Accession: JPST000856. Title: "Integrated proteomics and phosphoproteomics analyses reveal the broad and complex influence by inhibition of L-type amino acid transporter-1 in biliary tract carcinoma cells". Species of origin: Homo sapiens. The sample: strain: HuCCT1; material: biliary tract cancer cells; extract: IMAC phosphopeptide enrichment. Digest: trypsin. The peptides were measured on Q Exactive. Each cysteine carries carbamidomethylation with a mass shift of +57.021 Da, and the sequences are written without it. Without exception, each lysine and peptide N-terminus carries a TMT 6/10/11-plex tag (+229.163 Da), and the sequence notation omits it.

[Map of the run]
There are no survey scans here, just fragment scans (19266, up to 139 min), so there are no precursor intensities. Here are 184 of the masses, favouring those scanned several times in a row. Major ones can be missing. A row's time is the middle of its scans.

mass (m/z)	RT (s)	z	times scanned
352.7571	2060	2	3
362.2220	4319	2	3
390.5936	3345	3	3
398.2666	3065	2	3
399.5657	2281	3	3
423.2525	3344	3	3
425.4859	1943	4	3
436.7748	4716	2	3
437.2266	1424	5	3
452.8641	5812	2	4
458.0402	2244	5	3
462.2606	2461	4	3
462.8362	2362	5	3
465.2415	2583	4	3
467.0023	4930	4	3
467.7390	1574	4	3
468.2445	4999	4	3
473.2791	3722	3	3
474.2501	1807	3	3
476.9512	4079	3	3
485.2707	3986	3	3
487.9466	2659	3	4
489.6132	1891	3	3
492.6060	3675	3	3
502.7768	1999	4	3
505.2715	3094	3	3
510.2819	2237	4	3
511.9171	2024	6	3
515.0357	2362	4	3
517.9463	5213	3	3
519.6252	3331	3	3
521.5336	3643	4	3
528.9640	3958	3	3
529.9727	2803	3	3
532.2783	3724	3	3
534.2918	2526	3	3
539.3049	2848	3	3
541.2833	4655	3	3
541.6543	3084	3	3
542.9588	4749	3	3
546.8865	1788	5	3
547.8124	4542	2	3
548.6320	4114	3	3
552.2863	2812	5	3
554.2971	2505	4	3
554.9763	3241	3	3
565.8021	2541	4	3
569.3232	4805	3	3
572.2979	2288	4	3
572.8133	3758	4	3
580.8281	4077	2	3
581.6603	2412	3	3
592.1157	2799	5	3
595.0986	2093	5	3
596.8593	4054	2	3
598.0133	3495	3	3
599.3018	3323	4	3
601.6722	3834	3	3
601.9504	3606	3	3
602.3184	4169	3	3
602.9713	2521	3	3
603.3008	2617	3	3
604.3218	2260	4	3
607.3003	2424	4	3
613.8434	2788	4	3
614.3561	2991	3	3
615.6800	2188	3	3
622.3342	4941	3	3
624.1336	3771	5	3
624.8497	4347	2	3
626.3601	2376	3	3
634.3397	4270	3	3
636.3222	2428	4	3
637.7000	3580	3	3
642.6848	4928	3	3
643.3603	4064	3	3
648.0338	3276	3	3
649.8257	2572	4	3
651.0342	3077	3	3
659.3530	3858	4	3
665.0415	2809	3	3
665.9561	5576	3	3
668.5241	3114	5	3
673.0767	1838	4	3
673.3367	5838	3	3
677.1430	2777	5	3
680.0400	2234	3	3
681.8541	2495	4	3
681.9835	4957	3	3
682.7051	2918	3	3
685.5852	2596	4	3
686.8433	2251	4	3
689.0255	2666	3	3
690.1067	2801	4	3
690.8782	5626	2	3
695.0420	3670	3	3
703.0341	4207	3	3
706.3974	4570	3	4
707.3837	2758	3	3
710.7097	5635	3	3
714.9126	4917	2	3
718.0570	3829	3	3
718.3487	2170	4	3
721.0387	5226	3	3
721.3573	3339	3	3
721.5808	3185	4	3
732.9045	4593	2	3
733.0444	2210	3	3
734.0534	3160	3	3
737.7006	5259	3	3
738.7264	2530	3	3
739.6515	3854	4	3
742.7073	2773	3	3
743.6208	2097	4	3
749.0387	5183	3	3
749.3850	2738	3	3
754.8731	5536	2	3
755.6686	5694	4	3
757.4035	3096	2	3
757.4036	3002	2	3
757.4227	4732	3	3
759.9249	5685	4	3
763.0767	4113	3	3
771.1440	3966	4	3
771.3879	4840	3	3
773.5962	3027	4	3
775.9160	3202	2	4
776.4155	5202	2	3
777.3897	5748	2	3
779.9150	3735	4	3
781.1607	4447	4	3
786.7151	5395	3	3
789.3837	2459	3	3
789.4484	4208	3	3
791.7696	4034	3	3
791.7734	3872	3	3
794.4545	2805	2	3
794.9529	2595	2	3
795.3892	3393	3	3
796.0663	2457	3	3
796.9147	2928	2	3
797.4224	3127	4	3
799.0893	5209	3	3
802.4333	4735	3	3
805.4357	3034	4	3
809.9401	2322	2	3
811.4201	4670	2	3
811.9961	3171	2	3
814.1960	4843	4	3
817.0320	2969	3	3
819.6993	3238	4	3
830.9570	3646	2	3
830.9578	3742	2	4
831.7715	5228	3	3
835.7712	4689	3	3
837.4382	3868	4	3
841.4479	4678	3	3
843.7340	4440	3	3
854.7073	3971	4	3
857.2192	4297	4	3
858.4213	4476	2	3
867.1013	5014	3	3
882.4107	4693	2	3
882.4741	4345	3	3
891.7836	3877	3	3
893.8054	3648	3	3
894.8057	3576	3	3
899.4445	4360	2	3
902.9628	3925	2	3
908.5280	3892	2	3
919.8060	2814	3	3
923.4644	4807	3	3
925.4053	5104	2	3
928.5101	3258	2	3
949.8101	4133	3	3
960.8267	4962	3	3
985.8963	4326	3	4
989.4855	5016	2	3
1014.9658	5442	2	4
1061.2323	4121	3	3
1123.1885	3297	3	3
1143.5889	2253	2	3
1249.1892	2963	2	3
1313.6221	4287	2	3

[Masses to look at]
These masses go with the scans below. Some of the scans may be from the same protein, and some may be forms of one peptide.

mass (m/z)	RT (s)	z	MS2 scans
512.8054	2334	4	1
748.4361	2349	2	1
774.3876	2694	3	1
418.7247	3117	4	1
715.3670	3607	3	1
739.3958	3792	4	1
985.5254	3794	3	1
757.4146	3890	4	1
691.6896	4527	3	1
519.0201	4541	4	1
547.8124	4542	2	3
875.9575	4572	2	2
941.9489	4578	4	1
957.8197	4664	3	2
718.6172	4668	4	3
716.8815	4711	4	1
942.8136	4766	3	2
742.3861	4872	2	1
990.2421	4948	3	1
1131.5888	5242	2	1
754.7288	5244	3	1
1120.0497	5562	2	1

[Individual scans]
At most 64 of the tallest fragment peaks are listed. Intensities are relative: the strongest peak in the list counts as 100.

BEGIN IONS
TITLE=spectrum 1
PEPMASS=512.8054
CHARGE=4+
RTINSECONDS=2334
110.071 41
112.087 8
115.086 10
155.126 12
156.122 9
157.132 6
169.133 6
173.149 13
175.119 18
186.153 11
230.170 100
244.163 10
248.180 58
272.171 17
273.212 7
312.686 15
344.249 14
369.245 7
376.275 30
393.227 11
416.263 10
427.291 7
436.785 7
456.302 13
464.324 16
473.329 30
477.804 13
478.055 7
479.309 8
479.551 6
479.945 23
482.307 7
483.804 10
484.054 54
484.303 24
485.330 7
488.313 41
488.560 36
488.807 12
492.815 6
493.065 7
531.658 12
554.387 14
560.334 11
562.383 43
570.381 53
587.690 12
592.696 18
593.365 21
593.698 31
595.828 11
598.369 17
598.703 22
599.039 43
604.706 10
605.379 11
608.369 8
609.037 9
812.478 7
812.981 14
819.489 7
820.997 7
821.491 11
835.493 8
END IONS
Best candidate: RESS(ph)RPVKPPK, probability 0.55; else RES(ph)SRPVKPPK, probability 0.40
These differ only in where the modification sits.
From: Bromodomain-containing protein 4 (BRD4, O60885)
Peak identities (first sequence): 376.275 = y1; 473.329 = y2; 570.381 = y3; 464.324 = y4^2+; 562.383 = y6^2+; 427.291 = y7^3+; 456.302 = y2-17; 488.313 = parent-98^4+; 554.387 = internal PVK; 112.087 = immonium R-17; 230.170 = whole tag; 488.560 = parent-98^4+ 13C; 488.807 = parent-98^4+ 13C2

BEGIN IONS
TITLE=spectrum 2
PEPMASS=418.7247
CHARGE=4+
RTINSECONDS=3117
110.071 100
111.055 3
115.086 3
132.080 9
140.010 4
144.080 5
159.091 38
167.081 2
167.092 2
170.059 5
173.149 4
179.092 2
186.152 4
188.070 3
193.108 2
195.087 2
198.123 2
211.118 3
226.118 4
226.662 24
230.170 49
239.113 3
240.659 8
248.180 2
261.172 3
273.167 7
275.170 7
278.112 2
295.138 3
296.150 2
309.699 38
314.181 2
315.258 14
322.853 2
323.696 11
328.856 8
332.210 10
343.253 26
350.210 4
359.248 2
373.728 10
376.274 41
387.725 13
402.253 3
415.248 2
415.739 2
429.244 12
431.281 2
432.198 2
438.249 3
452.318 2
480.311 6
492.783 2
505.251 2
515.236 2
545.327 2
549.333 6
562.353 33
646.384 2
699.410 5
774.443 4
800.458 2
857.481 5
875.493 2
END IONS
Best candidate: LHS(ph)PQTHWK, probability 0.99
From: tRNA endonuclease ANKZF1 (ANKZF1, Q9H8Y5)
Peak identities: 376.274 = y1; 562.353 = y2; 699.410 = y3; 350.210 = y3^2+; 800.458 = y4; 343.253 = b1; 480.311 = b2; 240.659 = b2^2+; 359.248 = y1-17; 545.327 = y2-17; 273.167 = y2-17^2+; 549.333 = b3-98; 275.170 = b3-98^2+; 646.384 = b4-98; 323.696 = b4-98^2+; 774.443 = b5-98; 387.725 = b5-98^2+; 875.493 = b6-98; 438.249 = b6-98^2+; 315.258 = a1; 452.318 = a2; 198.123 = internal PQ-28; 211.118 = internal TH-28; 226.118 = internal PQ; 239.113 = internal TH; 110.071 = immonium H; 159.091 = immonium W; 230.170 = whole tag

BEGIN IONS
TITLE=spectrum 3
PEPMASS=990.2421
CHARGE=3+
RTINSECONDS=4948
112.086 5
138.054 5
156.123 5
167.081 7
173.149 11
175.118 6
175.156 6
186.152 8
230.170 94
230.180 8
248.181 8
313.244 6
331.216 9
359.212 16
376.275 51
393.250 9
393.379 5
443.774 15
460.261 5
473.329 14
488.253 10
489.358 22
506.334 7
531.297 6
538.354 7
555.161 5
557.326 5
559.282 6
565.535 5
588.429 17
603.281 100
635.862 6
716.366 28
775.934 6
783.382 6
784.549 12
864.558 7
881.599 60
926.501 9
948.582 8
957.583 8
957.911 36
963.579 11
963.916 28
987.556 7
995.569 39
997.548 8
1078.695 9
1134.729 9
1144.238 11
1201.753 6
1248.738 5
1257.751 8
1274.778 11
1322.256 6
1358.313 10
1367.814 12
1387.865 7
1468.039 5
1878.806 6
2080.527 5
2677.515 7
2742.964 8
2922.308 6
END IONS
Best candidate: no peptide assigned

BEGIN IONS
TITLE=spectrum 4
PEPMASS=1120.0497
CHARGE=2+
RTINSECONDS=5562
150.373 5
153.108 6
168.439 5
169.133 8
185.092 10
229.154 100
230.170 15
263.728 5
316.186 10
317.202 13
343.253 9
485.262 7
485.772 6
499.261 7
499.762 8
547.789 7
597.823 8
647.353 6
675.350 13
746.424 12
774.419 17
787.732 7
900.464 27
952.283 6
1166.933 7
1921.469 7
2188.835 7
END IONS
Best candidate: SPSSSVGS(ph)PPVLYMQPSPL, probability 0.90
From: RNA polymerase I-specific transcription initiation factor RRN3 (RRN3, Q9NYV6)
Peak identities: 229.154 = y2; 316.186 = y3; 317.202 = b1; 675.350 = b5; 774.419 = b6; 900.464 = b8-98; 647.353 = a5; 746.424 = a6; 185.092 = internal PS; 230.170 = whole tag

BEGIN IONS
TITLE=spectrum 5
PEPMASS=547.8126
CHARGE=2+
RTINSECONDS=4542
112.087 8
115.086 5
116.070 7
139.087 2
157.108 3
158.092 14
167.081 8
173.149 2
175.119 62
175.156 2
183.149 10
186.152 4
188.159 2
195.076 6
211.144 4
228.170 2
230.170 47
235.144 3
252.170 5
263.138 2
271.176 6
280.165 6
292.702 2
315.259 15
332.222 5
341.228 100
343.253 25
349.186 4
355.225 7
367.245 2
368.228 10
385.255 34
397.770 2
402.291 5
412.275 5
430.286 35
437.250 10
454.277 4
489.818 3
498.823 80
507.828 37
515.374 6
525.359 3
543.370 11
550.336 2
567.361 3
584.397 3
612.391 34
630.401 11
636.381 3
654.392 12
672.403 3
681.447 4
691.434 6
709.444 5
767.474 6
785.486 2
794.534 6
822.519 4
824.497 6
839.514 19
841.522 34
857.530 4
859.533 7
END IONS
Best candidate: LSLS(ph)PLR, probability 0.99
From: Microtubule-associated protein 1S (MAP1S, Q66K74)
Peak identities: 175.119 = y1; 385.255 = y3; 343.253 = b1; 430.286 = b2; 543.370 = b3; 157.108 = y1-18; 158.092 = y1-17; 271.176 = y2-17; 367.245 = y3-18; 368.228 = y3-17; 454.277 = y4-98; 567.361 = y5-98; 654.392 = y6-98; 412.275 = b2-18; 525.359 = b3-18; 612.391 = b4-98; 709.444 = b5-98; 315.259 = a1; 402.291 = a2; 515.374 = a3; 498.823 = parent-98^2+; 183.149 = internal PL-28; 211.144 = internal PL; 112.087 = immonium R-17; 230.170 = whole tag

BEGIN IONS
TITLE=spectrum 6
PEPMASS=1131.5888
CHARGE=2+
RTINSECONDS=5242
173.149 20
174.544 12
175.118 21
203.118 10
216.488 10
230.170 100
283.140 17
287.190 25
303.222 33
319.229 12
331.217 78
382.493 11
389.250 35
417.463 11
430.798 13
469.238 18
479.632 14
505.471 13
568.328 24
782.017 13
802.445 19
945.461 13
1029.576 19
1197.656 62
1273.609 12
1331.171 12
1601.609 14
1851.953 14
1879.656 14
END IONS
Best candidate: TPAS(ph)INATPANINLADLTR, probability 0.85
From: Transcription elongation factor SPT6 (SUPT6H, Q7KZ85)
Peak identities: 175.118 = y1; 389.250 = y3; 802.445 = y7; 1029.576 = y9; 1197.656 = y11; 331.217 = b1; 568.328 = b4-98; 303.222 = a1; 283.140 = internal PAN; 230.170 = whole tag

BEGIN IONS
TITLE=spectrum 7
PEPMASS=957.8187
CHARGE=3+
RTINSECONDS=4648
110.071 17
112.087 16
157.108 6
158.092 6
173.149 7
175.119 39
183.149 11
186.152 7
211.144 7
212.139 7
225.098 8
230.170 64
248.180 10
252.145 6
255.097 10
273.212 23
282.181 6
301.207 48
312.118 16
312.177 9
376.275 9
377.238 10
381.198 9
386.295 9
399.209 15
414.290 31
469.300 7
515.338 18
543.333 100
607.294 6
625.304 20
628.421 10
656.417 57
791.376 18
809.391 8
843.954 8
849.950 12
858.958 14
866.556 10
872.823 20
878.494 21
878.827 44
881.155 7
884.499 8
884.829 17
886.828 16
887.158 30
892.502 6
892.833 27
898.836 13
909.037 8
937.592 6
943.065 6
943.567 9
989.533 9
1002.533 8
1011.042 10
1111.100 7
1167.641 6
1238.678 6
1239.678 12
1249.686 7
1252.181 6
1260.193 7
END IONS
Best candidate: ALELPLAASSIPRPRT(ph)PS(ph)PESHR, probability 0.40; else ALELPLAAS(ph)SIPRPRTPS(ph)PESHR, probability 0.25; else ALELPLAASS(ph)IPRPRTPS(ph)PESHR, probability 0.15; else ALELPLAAS(ph)SIPRPRT(ph)PSPESHR, probability 0.10
These differ only in where the modification sits.
From: Microtubule-associated protein 1S (MAP1S, Q66K74)
Peak identities (first sequence): 175.119 = y1; 312.177 = y2; 399.209 = y3; 625.304 = y5; 301.207 = b1; 414.290 = b2; 543.333 = b3; 656.417 = b4; 866.556 = b6; 937.592 = b7; 157.108 = y1-18; 158.092 = y1-17; 381.198 = y3-18; 607.294 = y5-18; 791.376 = y7-98; 943.065 = b16-98^2+; 273.212 = a1; 386.295 = a2; 515.338 = a3; 628.421 = a4; 183.149 = internal LP-28; 211.144 = internal LP; 225.098 = internal SH; 282.181 = internal PLA; 110.071 = immonium H; 112.087 = immonium R-17; 230.170 = whole tag; 943.567 = b16-98^2+ 13C

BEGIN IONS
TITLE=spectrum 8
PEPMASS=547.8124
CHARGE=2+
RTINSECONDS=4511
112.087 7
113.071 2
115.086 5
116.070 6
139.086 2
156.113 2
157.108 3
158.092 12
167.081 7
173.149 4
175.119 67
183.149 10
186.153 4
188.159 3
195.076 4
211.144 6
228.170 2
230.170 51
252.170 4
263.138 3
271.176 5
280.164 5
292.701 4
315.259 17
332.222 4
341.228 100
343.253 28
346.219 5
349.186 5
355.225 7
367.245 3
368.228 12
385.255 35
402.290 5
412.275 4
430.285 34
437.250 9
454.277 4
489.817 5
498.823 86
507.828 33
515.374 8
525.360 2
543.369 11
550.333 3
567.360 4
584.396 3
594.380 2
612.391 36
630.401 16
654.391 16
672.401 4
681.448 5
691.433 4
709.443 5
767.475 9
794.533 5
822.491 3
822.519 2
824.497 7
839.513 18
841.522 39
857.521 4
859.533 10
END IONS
The same precursor as scan 5. Recurring here: scan 5's b1, b2, b3, y1 and y3.
Best candidate: LSLS(ph)PLR, probability 0.99
From: Microtubule-associated protein 1S (MAP1S, Q66K74)
Peak identities: 175.119 = y1; 385.255 = y3; 343.253 = b1; 430.285 = b2; 543.369 = b3; 157.108 = y1-18; 158.092 = y1-17; 271.176 = y2-17; 367.245 = y3-18; 368.228 = y3-17; 454.277 = y4-98; 567.360 = y5-98; 654.391 = y6-98; 412.275 = b2-18; 525.360 = b3-18; 612.391 = b4-98; 709.443 = b5-98; 822.519 = b6-98; 315.259 = a1; 402.290 = a2; 515.374 = a3; 498.823 = parent-98^2+; 183.149 = internal PL-28; 211.144 = internal PL; 112.087 = immonium R-17; 230.170 = whole tag

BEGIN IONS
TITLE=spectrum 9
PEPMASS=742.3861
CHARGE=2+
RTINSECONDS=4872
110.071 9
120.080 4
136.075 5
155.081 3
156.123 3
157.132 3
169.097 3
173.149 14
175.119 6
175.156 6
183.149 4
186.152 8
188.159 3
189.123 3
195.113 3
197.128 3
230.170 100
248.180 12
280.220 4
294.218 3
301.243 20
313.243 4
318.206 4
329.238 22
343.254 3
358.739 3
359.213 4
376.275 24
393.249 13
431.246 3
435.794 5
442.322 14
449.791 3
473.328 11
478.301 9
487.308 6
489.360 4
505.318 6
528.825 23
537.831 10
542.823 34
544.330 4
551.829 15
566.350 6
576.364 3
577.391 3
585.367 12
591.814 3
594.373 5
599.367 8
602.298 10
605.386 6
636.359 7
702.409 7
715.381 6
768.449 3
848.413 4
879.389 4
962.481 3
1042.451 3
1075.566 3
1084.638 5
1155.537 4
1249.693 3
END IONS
Best candidate: VLYY(ph)MEK, probability 0.99
From: Lipolysis-stimulated lipoprotein receptor (LSR, Q86X29)
Peak identities: 376.275 = y1; 505.318 = y2; 636.359 = y3; 879.389 = y4; 1042.451 = y5; 1155.537 = y6; 329.238 = b1; 442.322 = b2; 605.386 = b3; 848.413 = b4; 487.308 = y2-18; 301.243 = a1; 577.391 = a3; 136.075 = immonium Y; 230.170 = whole tag

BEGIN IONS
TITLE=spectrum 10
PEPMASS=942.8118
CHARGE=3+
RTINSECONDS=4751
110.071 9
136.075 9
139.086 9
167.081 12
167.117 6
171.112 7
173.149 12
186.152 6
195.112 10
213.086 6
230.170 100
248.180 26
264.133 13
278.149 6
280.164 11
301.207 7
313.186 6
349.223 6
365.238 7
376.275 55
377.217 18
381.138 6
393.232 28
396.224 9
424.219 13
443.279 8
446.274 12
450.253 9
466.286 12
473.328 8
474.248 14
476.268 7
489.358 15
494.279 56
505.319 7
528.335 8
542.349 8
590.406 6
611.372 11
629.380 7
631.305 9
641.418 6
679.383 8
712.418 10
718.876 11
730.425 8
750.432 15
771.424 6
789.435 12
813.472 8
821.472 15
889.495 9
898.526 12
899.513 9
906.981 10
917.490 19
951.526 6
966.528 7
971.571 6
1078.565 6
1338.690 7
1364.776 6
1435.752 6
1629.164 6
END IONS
Best candidate: YTPPTQPPIS(ph)PPYQEACTLK, probability 0.98
From: tRNA (cytidine(32)/guanosine(34)-2'-O)-methyltransferase (FTSJ1, Q9UET6)
Peak identities: 376.275 = y1; 489.358 = y2; 590.406 = y3; 750.432 = y4; 821.472 = y5; 1078.565 = y7; 1338.690 = y9; 1435.752 = y10; 393.232 = b1; 494.279 = b2; 789.435 = b5; 917.490 = b6; 476.268 = b2-18; 771.424 = b5-18; 365.238 = a1; 466.286 = a2; 889.495 = a6; 424.219 = internal PPTQ; 136.075 = immonium Y; 230.170 = whole tag

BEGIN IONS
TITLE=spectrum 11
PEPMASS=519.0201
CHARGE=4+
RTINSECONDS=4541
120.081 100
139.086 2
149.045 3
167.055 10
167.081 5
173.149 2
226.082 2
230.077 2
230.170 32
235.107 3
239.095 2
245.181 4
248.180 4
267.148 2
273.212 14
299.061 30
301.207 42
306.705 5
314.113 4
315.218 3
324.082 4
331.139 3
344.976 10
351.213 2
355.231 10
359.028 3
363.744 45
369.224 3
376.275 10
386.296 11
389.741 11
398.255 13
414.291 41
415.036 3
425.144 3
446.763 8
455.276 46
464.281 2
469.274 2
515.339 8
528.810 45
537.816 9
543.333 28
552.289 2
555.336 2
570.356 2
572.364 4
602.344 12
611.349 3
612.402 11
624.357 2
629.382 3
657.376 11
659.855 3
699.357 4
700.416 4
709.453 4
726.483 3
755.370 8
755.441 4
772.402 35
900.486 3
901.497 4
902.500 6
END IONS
Best candidate: ALENDFFNS(ph)PPRK, probability 0.99
From: RNA polymerase I-specific transcription initiation factor RRN3 (RRN3, Q9NYV6) (or a close relative)
Peak identities: 376.275 = y1; 315.218 = y3^2+; 726.483 = y4; 363.744 = y4^2+; 301.207 = b1; 414.291 = b2; 543.333 = b3; 657.376 = b4; 772.402 = b5; 612.402 = y3-17; 306.705 = y3-17^2+; 709.453 = y4-17; 355.231 = y4-17^2+; 398.255 = y5-98^2+; 455.276 = y6-98^2+; 528.810 = y7-98^2+; 602.344 = y8-98^2+; 659.855 = y9-98^2+; 755.370 = b5-17; 273.212 = a1; 386.296 = a2; 515.339 = a3; 629.382 = a4; 230.077 = internal ND; 351.213 = internal PPR; 120.081 = immonium F; 230.170 = whole tag

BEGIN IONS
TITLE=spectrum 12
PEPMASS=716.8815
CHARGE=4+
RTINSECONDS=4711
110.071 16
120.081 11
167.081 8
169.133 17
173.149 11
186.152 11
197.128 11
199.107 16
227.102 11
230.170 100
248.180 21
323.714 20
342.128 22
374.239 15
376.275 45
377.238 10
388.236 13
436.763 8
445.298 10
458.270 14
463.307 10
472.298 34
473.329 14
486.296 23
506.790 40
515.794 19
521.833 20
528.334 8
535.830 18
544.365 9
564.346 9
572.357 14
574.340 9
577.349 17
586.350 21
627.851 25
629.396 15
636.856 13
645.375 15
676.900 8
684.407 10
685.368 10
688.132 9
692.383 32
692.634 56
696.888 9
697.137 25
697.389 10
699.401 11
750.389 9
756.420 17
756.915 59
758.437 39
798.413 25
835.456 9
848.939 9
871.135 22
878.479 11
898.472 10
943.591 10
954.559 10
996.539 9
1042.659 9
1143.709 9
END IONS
Best candidate: FLREPVVTPQ(deam)DLEGPGRAES(ph)K, probability 0.90
From: Microtubule-associated protein 1S (MAP1S, Q66K74)
Peak identities: 376.275 = y1; 377.238 = b1; 323.714 = b3^2+; 388.236 = b4^2+; 436.763 = b5^2+; 486.296 = b6^2+; 535.830 = b7^2+; 586.350 = b8^2+; 699.401 = b10^2+; 756.915 = b11^2+; 445.298 = y2-98; 574.340 = y3-98; 645.375 = y4-98; 506.790 = y8-98^2+; 627.851 = y10-98^2+; 685.368 = y11-98^2+; 798.413 = y13-98^2+; 848.939 = y14-98^2+; 898.472 = y15-98^2+; 996.539 = y17-98^2+; 629.396 = b3-17; 758.437 = b4-17; 954.559 = b6-17; 577.349 = b8-18^2+; 692.383 = parent-98^4+; 169.133 = internal PV-28; 197.128 = internal PV; 199.107 = internal TP; 227.102 = internal EP; 342.128 = internal PQ(deam)D; 120.081 = immonium F; 230.170 = whole tag; 692.634 = parent-98^4+ 13C

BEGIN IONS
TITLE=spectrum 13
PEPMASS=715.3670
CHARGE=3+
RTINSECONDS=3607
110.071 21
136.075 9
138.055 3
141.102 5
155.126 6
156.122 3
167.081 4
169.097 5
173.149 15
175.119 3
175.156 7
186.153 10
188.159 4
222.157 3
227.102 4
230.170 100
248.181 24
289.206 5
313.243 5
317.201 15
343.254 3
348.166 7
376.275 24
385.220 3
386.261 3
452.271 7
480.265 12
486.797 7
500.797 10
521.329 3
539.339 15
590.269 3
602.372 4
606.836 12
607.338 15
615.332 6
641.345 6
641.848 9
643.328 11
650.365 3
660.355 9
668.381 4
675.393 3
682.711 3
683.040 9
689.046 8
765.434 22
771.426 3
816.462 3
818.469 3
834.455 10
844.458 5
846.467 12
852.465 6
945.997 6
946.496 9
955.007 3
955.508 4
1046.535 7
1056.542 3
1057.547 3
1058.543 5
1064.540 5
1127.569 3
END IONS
Best candidate: SYYKPDS(ph)PEYK, probability 0.99
From: Protein polybromo-1 (PBRM1, Q86U86)
Peak identities: 376.275 = y1; 539.339 = y2; 668.381 = y3; 765.434 = y4; 317.201 = b1; 480.265 = b2; 643.328 = b3; 500.797 = b4^2+; 606.836 = b6^2+; 521.329 = y2-18; 650.365 = y3-18; 834.455 = y5-98; 1046.535 = y7-98; 641.345 = b7-98^2+; 289.206 = a1; 452.271 = a2; 615.332 = a3; 682.711 = parent-98^3+; 136.075 = immonium Y; 230.170 = whole tag; 607.338 = b6^2+ 13C

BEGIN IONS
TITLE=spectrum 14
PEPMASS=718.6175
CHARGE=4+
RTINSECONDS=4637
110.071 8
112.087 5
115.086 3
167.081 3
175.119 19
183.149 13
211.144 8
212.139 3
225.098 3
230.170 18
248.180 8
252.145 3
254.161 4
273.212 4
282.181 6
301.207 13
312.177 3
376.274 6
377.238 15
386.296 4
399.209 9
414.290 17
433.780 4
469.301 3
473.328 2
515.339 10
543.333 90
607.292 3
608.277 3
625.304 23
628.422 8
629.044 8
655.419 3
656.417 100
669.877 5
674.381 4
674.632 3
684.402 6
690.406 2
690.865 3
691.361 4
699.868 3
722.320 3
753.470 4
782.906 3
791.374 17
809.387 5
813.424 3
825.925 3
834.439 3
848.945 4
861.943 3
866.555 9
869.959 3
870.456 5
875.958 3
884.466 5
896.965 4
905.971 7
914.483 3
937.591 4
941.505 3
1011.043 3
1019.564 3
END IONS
Best candidate: ALELPLAAS(ph)SIPRPRT(ph)PSPESHR, probability 0.25; else ALELPLAASSIPRPRT(ph)PS(ph)PESHR, probability 0.20; else ALELPLAAS(ph)SIPRPRTPS(ph)PESHR, probability 0.20; else ALELPLAASS(ph)IPRPRT(ph)PSPESHR, probability 0.20
These differ only in where the modification sits.
From: Microtubule-associated protein 1S (MAP1S, Q66K74)
Peak identities (first sequence): 175.119 = y1; 312.177 = y2; 399.209 = y3; 625.304 = y5; 809.387 = y7; 301.207 = b1; 414.290 = b2; 543.333 = b3; 656.417 = b4; 753.470 = b5; 866.555 = b6; 937.591 = b7; 607.292 = y5-18; 608.277 = y5-17; 791.374 = y7-18; 699.868 = y12-98^2+; 273.212 = a1; 386.296 = a2; 515.339 = a3; 628.422 = a4; 183.149 = internal LP-28; 211.144 = internal LP; 225.098 = internal SH; 254.161 = internal PR; 282.181 = internal PLA; 110.071 = immonium H; 112.087 = immonium R-17; 230.170 = whole tag

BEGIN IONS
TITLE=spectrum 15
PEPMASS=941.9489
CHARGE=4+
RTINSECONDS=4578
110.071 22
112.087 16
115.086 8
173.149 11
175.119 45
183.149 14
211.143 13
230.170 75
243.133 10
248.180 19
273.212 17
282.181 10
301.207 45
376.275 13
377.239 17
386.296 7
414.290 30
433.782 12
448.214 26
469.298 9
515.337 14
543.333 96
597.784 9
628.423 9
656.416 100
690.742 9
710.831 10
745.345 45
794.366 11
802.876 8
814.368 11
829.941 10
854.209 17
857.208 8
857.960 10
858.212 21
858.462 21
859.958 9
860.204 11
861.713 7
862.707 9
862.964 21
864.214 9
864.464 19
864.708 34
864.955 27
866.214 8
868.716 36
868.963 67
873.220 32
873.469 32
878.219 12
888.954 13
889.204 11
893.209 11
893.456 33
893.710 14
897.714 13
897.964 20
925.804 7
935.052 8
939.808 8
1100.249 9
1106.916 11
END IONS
Best candidate: ALELPLAAS(ph)SIPRPRT(ph)PSPESHRS(ph)PAEGSER, probability 0.20; else ALELPLAAS(ph)SIPRPRTPS(ph)PESHRS(ph)PAEGSER, probability 0.20; else ALELPLAASSIPRPRT(ph)PS(ph)PESHRS(ph)PAEGSER, probability 0.15; else ALELPLAASS(ph)IPRPRT(ph)PSPESHRS(ph)PAEGSER, probability 0.15
These differ only in where the modification sits.
From: Microtubule-associated protein 1S (MAP1S, Q66K74), if the peptide is right
Peak identities (first sequence): 175.119 = y1; 448.214 = y4; 745.345 = y7; 301.207 = b1; 414.290 = b2; 543.333 = b3; 656.416 = b4; 814.368 = y8-98; 597.784 = y11-98^2+; 710.831 = y13-98^2+; 802.876 = y15-98^2+; 273.212 = a1; 386.296 = a2; 515.337 = a3; 628.423 = a4; 282.181 = internal PLA; 110.071 = immonium H; 112.087 = immonium R-17; 230.170 = whole tag

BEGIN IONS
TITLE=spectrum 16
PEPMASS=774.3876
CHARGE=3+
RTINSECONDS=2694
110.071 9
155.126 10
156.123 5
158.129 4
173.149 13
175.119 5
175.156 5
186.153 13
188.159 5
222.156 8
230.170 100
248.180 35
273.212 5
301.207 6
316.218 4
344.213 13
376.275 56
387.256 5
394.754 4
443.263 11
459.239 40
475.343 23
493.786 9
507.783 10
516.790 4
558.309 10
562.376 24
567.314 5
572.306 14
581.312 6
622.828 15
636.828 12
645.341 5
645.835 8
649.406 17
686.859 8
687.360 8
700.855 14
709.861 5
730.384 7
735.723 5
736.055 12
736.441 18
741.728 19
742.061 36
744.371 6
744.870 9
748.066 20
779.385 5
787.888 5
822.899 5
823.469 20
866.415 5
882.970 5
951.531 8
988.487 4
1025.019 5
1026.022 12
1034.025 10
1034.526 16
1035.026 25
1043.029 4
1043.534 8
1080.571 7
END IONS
Best candidate: NDKS(ph)EEEQSSSSVK, probability 0.99
From: Heterogeneous nuclear ribonucleoproteins C1/C2 (HNRNPC, P07910)
Peak identities: 376.275 = y1; 475.343 = y2; 562.376 = y3; 649.406 = y4; 736.441 = y5; 823.469 = y6; 951.531 = y7; 1080.571 = y8; 344.213 = b1; 459.239 = b2; 882.970 = y12-98^2+; 443.263 = b4-98^2+; 507.783 = b5-98^2+; 572.306 = b6-98^2+; 636.828 = b7-98^2+; 700.855 = b8-98^2+; 744.371 = b9-98^2+; 787.888 = b10-98^2+; 316.218 = a1; 741.728 = parent-98^3+; 230.170 = whole tag; 742.061 = parent-98^3+ 13C; 744.870 = b9-98^2+ 13C

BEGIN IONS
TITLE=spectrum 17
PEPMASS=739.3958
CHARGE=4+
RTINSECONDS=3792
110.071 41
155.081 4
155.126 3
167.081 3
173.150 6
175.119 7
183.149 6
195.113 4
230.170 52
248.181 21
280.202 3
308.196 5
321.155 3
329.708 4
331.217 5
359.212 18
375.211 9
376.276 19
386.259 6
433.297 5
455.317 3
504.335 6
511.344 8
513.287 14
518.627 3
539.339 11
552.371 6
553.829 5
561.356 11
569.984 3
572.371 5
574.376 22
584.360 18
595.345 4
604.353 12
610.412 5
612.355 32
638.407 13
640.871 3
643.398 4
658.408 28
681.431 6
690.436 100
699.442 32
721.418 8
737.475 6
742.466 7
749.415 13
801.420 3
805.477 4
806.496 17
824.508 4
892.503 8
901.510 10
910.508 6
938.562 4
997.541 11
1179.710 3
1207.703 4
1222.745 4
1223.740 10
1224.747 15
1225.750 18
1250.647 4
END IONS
Best candidate: RSVPPATPATPTS(ph)PATVDAAVPGAGK, probability 0.60; else RSVPPATPATPTSPAT(ph)VDAAVPGAGK, probability 0.15; else RSVPPATPATPT(ph)SPATVDAAVPGAGK, probability 0.10
These differ only in where the modification sits.
From: Phostensin (PPP1R18, Q6NYC8)
Peak identities (first sequence): 376.276 = y1; 433.297 = y2; 504.335 = y3; 561.356 = y4; 658.408 = y5; 329.708 = y5^2+; 572.371 = b3; 938.562 = b7; 553.829 = b9^2+; 1207.703 = b10; 604.353 = b10^2+; 595.345 = b10-18^2+; 1179.710 = a10; 230.170 = whole tag

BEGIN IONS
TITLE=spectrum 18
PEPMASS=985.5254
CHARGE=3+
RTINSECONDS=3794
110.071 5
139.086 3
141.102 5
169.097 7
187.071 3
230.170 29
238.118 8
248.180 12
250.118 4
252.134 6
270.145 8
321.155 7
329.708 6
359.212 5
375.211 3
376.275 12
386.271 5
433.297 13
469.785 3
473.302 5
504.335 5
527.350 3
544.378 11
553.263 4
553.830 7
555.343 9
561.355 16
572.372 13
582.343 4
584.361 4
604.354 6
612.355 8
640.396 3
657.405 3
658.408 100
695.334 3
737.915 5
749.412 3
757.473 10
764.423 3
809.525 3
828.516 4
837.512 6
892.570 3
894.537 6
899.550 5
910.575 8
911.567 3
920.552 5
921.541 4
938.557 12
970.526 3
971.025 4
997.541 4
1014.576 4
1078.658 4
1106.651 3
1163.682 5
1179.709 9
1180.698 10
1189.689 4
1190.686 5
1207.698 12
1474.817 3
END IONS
Best candidate: RSVPPATPATPTS(ph)PATVDAAVPGAGK, probability 0.80; else RSVPPATPATPT(ph)SPATVDAAVPGAGK, probability 0.15
These differ only in where the modification sits.
From: Phostensin (PPP1R18, Q6NYC8)
Peak identities (first sequence): 376.275 = y1; 433.297 = y2; 504.335 = y3; 561.355 = y4; 658.408 = y5; 329.708 = y5^2+; 757.473 = y6; 828.516 = y7; 899.550 = y8; 1014.576 = y9; 386.271 = b1; 473.302 = b2; 572.372 = b3; 837.512 = b6; 938.557 = b7; 469.785 = b7^2+; 1106.651 = b9; 553.830 = b9^2+; 1207.698 = b10; 604.354 = b10^2+; 555.343 = b3-17; 920.552 = b7-18; 921.541 = b7-17; 1189.689 = b10-18; 1474.817 = b13-98; 737.915 = b13-98^2+; 544.378 = a3; 1078.658 = a9; 1179.709 = a10; 141.102 = internal PA-28; 169.097 = internal PA; 187.071 = internal DA; 252.134 = internal PAT-18; 270.145 = internal PAT; 230.170 = whole tag; 1190.686 = b10-18 13C

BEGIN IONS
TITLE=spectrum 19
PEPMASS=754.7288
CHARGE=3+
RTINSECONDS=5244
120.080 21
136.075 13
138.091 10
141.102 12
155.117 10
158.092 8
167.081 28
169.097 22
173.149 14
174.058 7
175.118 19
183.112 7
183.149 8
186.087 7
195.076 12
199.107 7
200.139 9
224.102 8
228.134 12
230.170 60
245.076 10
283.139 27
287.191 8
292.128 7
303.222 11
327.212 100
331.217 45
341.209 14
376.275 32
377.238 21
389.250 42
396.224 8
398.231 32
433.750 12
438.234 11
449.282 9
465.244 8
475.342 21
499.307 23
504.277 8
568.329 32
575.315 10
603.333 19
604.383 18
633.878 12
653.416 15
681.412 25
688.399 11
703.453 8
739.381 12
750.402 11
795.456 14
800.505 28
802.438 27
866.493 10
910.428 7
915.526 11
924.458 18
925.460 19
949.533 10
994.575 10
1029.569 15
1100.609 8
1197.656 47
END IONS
Same neutral mass as scan 6, at another charge and at about the same time. The peaks in common include scan 6's b1, y1, y3, y7, y9 and y11.
Best candidate: TPAS(ph)INATPANINLADLTR, probability 0.99
From: Transcription elongation factor SPT6 (SUPT6H, Q7KZ85)
Peak identities: 175.118 = y1; 389.250 = y3; 504.277 = y4; 575.315 = y5; 688.399 = y6; 802.438 = y7; 915.526 = y8; 1029.569 = y9; 1100.609 = y10; 1197.656 = y11; 331.217 = b1; 499.307 = b3; 158.092 = y1-17; 568.329 = b4-98; 681.412 = b5-98; 795.456 = b6-98; 866.493 = b7-98; 303.222 = a1; 283.139 = internal PAN; 396.224 = internal PANI; 230.170 = whole tag

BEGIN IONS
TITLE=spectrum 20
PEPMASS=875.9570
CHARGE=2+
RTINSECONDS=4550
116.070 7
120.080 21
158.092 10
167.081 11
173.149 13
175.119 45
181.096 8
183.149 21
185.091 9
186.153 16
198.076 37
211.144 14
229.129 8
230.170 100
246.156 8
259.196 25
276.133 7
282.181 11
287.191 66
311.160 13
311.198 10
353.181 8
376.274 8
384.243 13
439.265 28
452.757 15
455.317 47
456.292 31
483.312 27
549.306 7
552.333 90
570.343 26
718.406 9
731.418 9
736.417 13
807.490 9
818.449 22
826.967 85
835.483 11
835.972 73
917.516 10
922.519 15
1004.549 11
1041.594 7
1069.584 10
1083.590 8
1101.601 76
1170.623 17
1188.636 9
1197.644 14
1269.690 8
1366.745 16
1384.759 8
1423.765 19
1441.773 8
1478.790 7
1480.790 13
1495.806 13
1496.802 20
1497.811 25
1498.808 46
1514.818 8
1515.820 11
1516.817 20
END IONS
Best candidate: GPVS(ph)PSVSFQPLAR, probability 0.98
From: Mitochondrial antiviral-signaling protein (MAVS, Q7Z434)
Peak identities: 175.119 = y1; 246.156 = y2; 456.292 = y4; 731.418 = y6; 818.449 = y7; 917.516 = y8; 1004.549 = y9; 1101.601 = y10; 287.191 = b1; 384.243 = b2; 483.312 = b3; 158.092 = y1-17; 229.129 = y2-17; 439.265 = y4-17; 1083.590 = y10-18; 1170.623 = y11-98; 1269.690 = y12-98; 1366.745 = y13-98; 552.333 = b4-98; 736.417 = b6-98; 835.483 = b7-98; 922.519 = b8-98; 1069.584 = b9-98; 1197.644 = b10-98; 259.196 = a1; 455.317 = a3; 826.967 = parent-98^2+; 167.081 = internal PS-18; 183.149 = internal PL-28; 185.091 = internal PS; 211.144 = internal PL; 276.133 = internal FQ; 282.181 = internal PLA; 120.080 = immonium F; 230.170 = whole tag

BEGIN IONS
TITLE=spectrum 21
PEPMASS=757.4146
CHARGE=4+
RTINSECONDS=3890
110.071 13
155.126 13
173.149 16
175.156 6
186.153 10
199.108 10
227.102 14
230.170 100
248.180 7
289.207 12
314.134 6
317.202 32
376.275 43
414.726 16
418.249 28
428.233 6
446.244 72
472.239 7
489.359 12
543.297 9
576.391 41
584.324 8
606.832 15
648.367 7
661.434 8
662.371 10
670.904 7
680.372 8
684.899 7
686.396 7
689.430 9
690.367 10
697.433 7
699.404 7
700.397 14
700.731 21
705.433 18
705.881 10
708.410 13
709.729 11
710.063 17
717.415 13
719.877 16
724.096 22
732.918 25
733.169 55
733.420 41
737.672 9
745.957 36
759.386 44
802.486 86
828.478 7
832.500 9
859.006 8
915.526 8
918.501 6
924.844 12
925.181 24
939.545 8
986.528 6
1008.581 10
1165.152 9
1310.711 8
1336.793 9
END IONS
Best candidate: SEPFS(ph)PSLRPEPPKHPESIK, probability 0.95
From: Bromodomain-containing protein 4 (BRD4, O60885)
Peak identities: 376.275 = y1; 489.359 = y2; 576.391 = y3; 705.433 = y4; 802.486 = y5; 939.545 = y6; 697.433 = y8^2+; 745.957 = y9^2+; 859.006 = y11^2+; 724.096 = y15^3+; 317.202 = b1; 446.244 = b2; 543.297 = b3; 690.367 = b4; 428.233 = b2-18; 759.386 = b5-98; 606.832 = b9-98^2+; 719.877 = b11-98^2+; 289.207 = a1; 418.249 = a2; 662.371 = a4; 732.918 = parent-98^4+; 199.108 = internal EP-28; 227.102 = internal EP; 314.134 = internal PES; 680.372 = internal PSLRPE; 689.430 = internal PPKH; 915.526 = internal PEPPKH; 110.071 = immonium H; 230.170 = whole tag; 733.169 = parent-98^4+ 13C; 733.420 = parent-98^4+ 13C2

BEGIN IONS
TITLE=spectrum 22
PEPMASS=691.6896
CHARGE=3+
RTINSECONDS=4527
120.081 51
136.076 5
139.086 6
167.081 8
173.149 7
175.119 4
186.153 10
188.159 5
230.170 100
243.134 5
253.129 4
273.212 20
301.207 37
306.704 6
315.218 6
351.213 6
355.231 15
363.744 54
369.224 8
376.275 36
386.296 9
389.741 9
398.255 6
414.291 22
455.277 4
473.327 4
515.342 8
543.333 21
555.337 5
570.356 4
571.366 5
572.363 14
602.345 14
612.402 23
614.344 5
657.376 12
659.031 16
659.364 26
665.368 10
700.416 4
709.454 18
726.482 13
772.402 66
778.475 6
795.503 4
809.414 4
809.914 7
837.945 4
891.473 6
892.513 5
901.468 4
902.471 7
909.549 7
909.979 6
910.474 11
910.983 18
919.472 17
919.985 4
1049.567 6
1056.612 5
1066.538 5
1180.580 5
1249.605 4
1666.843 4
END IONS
Same neutral mass as scan 11, at another charge and at about the same time. Shared peaks include scan 11's b2, b3, b4, b5, y1, y3^2+, y4 and y4^2+.
Best candidate: ALENDFFNS(ph)PPRK, probability 0.99
From: RNA polymerase I-specific transcription initiation factor RRN3 (RRN3, Q9NYV6) (or a close relative)
Peak identities: 376.275 = y1; 315.218 = y3^2+; 726.482 = y4; 363.744 = y4^2+; 301.207 = b1; 414.291 = b2; 543.333 = b3; 657.376 = b4; 772.402 = b5; 919.472 = b6; 1066.538 = b7; 1180.580 = b8; 612.402 = y3-17; 306.704 = y3-17^2+; 709.454 = y4-17; 355.231 = y4-17^2+; 795.503 = y5-98; 398.255 = y5-98^2+; 909.549 = y6-98; 455.277 = y6-98^2+; 1056.612 = y7-98; 602.345 = y8-98^2+; 837.945 = y12-98^2+; 901.468 = b6-18; 1249.605 = b9-98; 273.212 = a1; 386.296 = a2; 515.342 = a3; 891.473 = a6; 659.031 = parent-98^3+; 243.134 = internal LE; 351.213 = internal PPR; 120.081 = immonium F; 230.170 = whole tag; 659.364 = parent-98^3+ 13C

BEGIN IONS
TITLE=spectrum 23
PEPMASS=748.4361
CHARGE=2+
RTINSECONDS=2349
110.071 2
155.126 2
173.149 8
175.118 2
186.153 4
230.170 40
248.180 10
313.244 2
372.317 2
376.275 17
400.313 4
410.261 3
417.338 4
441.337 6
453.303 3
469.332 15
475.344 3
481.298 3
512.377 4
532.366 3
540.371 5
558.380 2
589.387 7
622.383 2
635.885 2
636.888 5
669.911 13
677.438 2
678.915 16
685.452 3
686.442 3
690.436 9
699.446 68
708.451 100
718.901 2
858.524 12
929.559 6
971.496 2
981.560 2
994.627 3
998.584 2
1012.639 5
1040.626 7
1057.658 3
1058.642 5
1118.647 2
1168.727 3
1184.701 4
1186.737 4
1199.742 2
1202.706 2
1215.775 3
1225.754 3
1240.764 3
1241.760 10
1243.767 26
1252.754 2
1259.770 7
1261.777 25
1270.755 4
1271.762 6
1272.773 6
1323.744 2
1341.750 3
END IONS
Best candidate: FVLCGTNVK, probability 0.90
From: Signal transducer and activator of transcription 4 (STAT4, Q14765)
Peak identities: 376.275 = y1; 475.344 = y2; 690.436 = y4; 589.387 = b3; 230.170 = whole tag

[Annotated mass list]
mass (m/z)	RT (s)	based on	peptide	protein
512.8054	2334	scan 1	RESS(ph)RPVKPPK (site uncertain)	BRD4
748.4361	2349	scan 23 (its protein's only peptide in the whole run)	FVLCGTNVK	STAT4 (rests on one peptide)
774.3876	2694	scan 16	NDKS(ph)EEEQSSSSVK	HNRNPC
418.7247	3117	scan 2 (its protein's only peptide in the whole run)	LHS(ph)PQTHWK	ANKZF1 (rests on one peptide)
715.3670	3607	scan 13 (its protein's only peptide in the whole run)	SYYKPDS(ph)PEYK	PBRM1 (rests on one peptide)
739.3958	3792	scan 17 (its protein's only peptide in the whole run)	RSVPPATPATPTS(ph)PATVDAAVPGAGK (site uncertain)	PPP1R18 (rests on one peptide)
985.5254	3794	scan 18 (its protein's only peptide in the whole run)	RSVPPATPATPTS(ph)PATVDAAVPGAGK (site uncertain)	PPP1R18 (rests on one peptide)
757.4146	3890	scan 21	SEPFS(ph)PSLRPEPPKHPESIK	BRD4
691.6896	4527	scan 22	ALENDFFNS(ph)PPRK	RRN3 (or a close relative)
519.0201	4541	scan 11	ALENDFFNS(ph)PPRK	RRN3 (or a close relative)
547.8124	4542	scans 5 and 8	LSLS(ph)PLR	MAP1S
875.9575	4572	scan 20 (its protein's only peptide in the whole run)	GPVS(ph)PSVSFQPLAR	MAVS (rests on one peptide)
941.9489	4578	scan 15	ALELPLAAS(ph)SIPRPRT(ph)PSPESHRS(ph)PAEGSER (only a guess)	MAP1S, if the peptide is right
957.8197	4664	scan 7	ALELPLAASSIPRPRT(ph)PS(ph)PESHR (site uncertain)	MAP1S
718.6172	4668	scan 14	ALELPLAAS(ph)SIPRPRT(ph)PSPESHR (site uncertain)	MAP1S
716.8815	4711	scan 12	FLREPVVTPQ(deam)DLEGPGRAES(ph)K	MAP1S
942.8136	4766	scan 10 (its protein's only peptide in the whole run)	YTPPTQPPIS(ph)PPYQEACTLK	FTSJ1 (rests on one peptide)
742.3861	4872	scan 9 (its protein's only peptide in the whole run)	VLYY(ph)MEK	LSR (rests on one peptide)
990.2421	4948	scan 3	unlabelled	-
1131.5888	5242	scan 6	TPAS(ph)INATPANINLADLTR	SUPT6H
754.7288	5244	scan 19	TPAS(ph)INATPANINLADLTR	SUPT6H
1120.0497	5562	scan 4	SPSSSVGS(ph)PPVLYMQPSPL	RRN3

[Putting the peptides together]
- Scans 1 and 21: 2 peptides of Bromodomain-containing protein 4 (BRD4, O60885). These scans cover residues 322-332 and 1122-1141 of its 1362 residues.
- Scans 4, 11 and 22: 2 peptides of RNA polymerase I-specific transcription initiation factor RRN3 (RRN3, Q9NYV6). These scans cover residues 36-48 and 633-651 of its 651 residues. 1 of the peptides could also come from a close relative.
- Scans 5, 7, 8, 12 and 14: 3 peptides of Microtubule-associated protein 1S (MAP1S, Q66K74). These scans cover residues 453-473, 623-645 and 654-660 of its 1059 residues. Scan 15 may belong here too.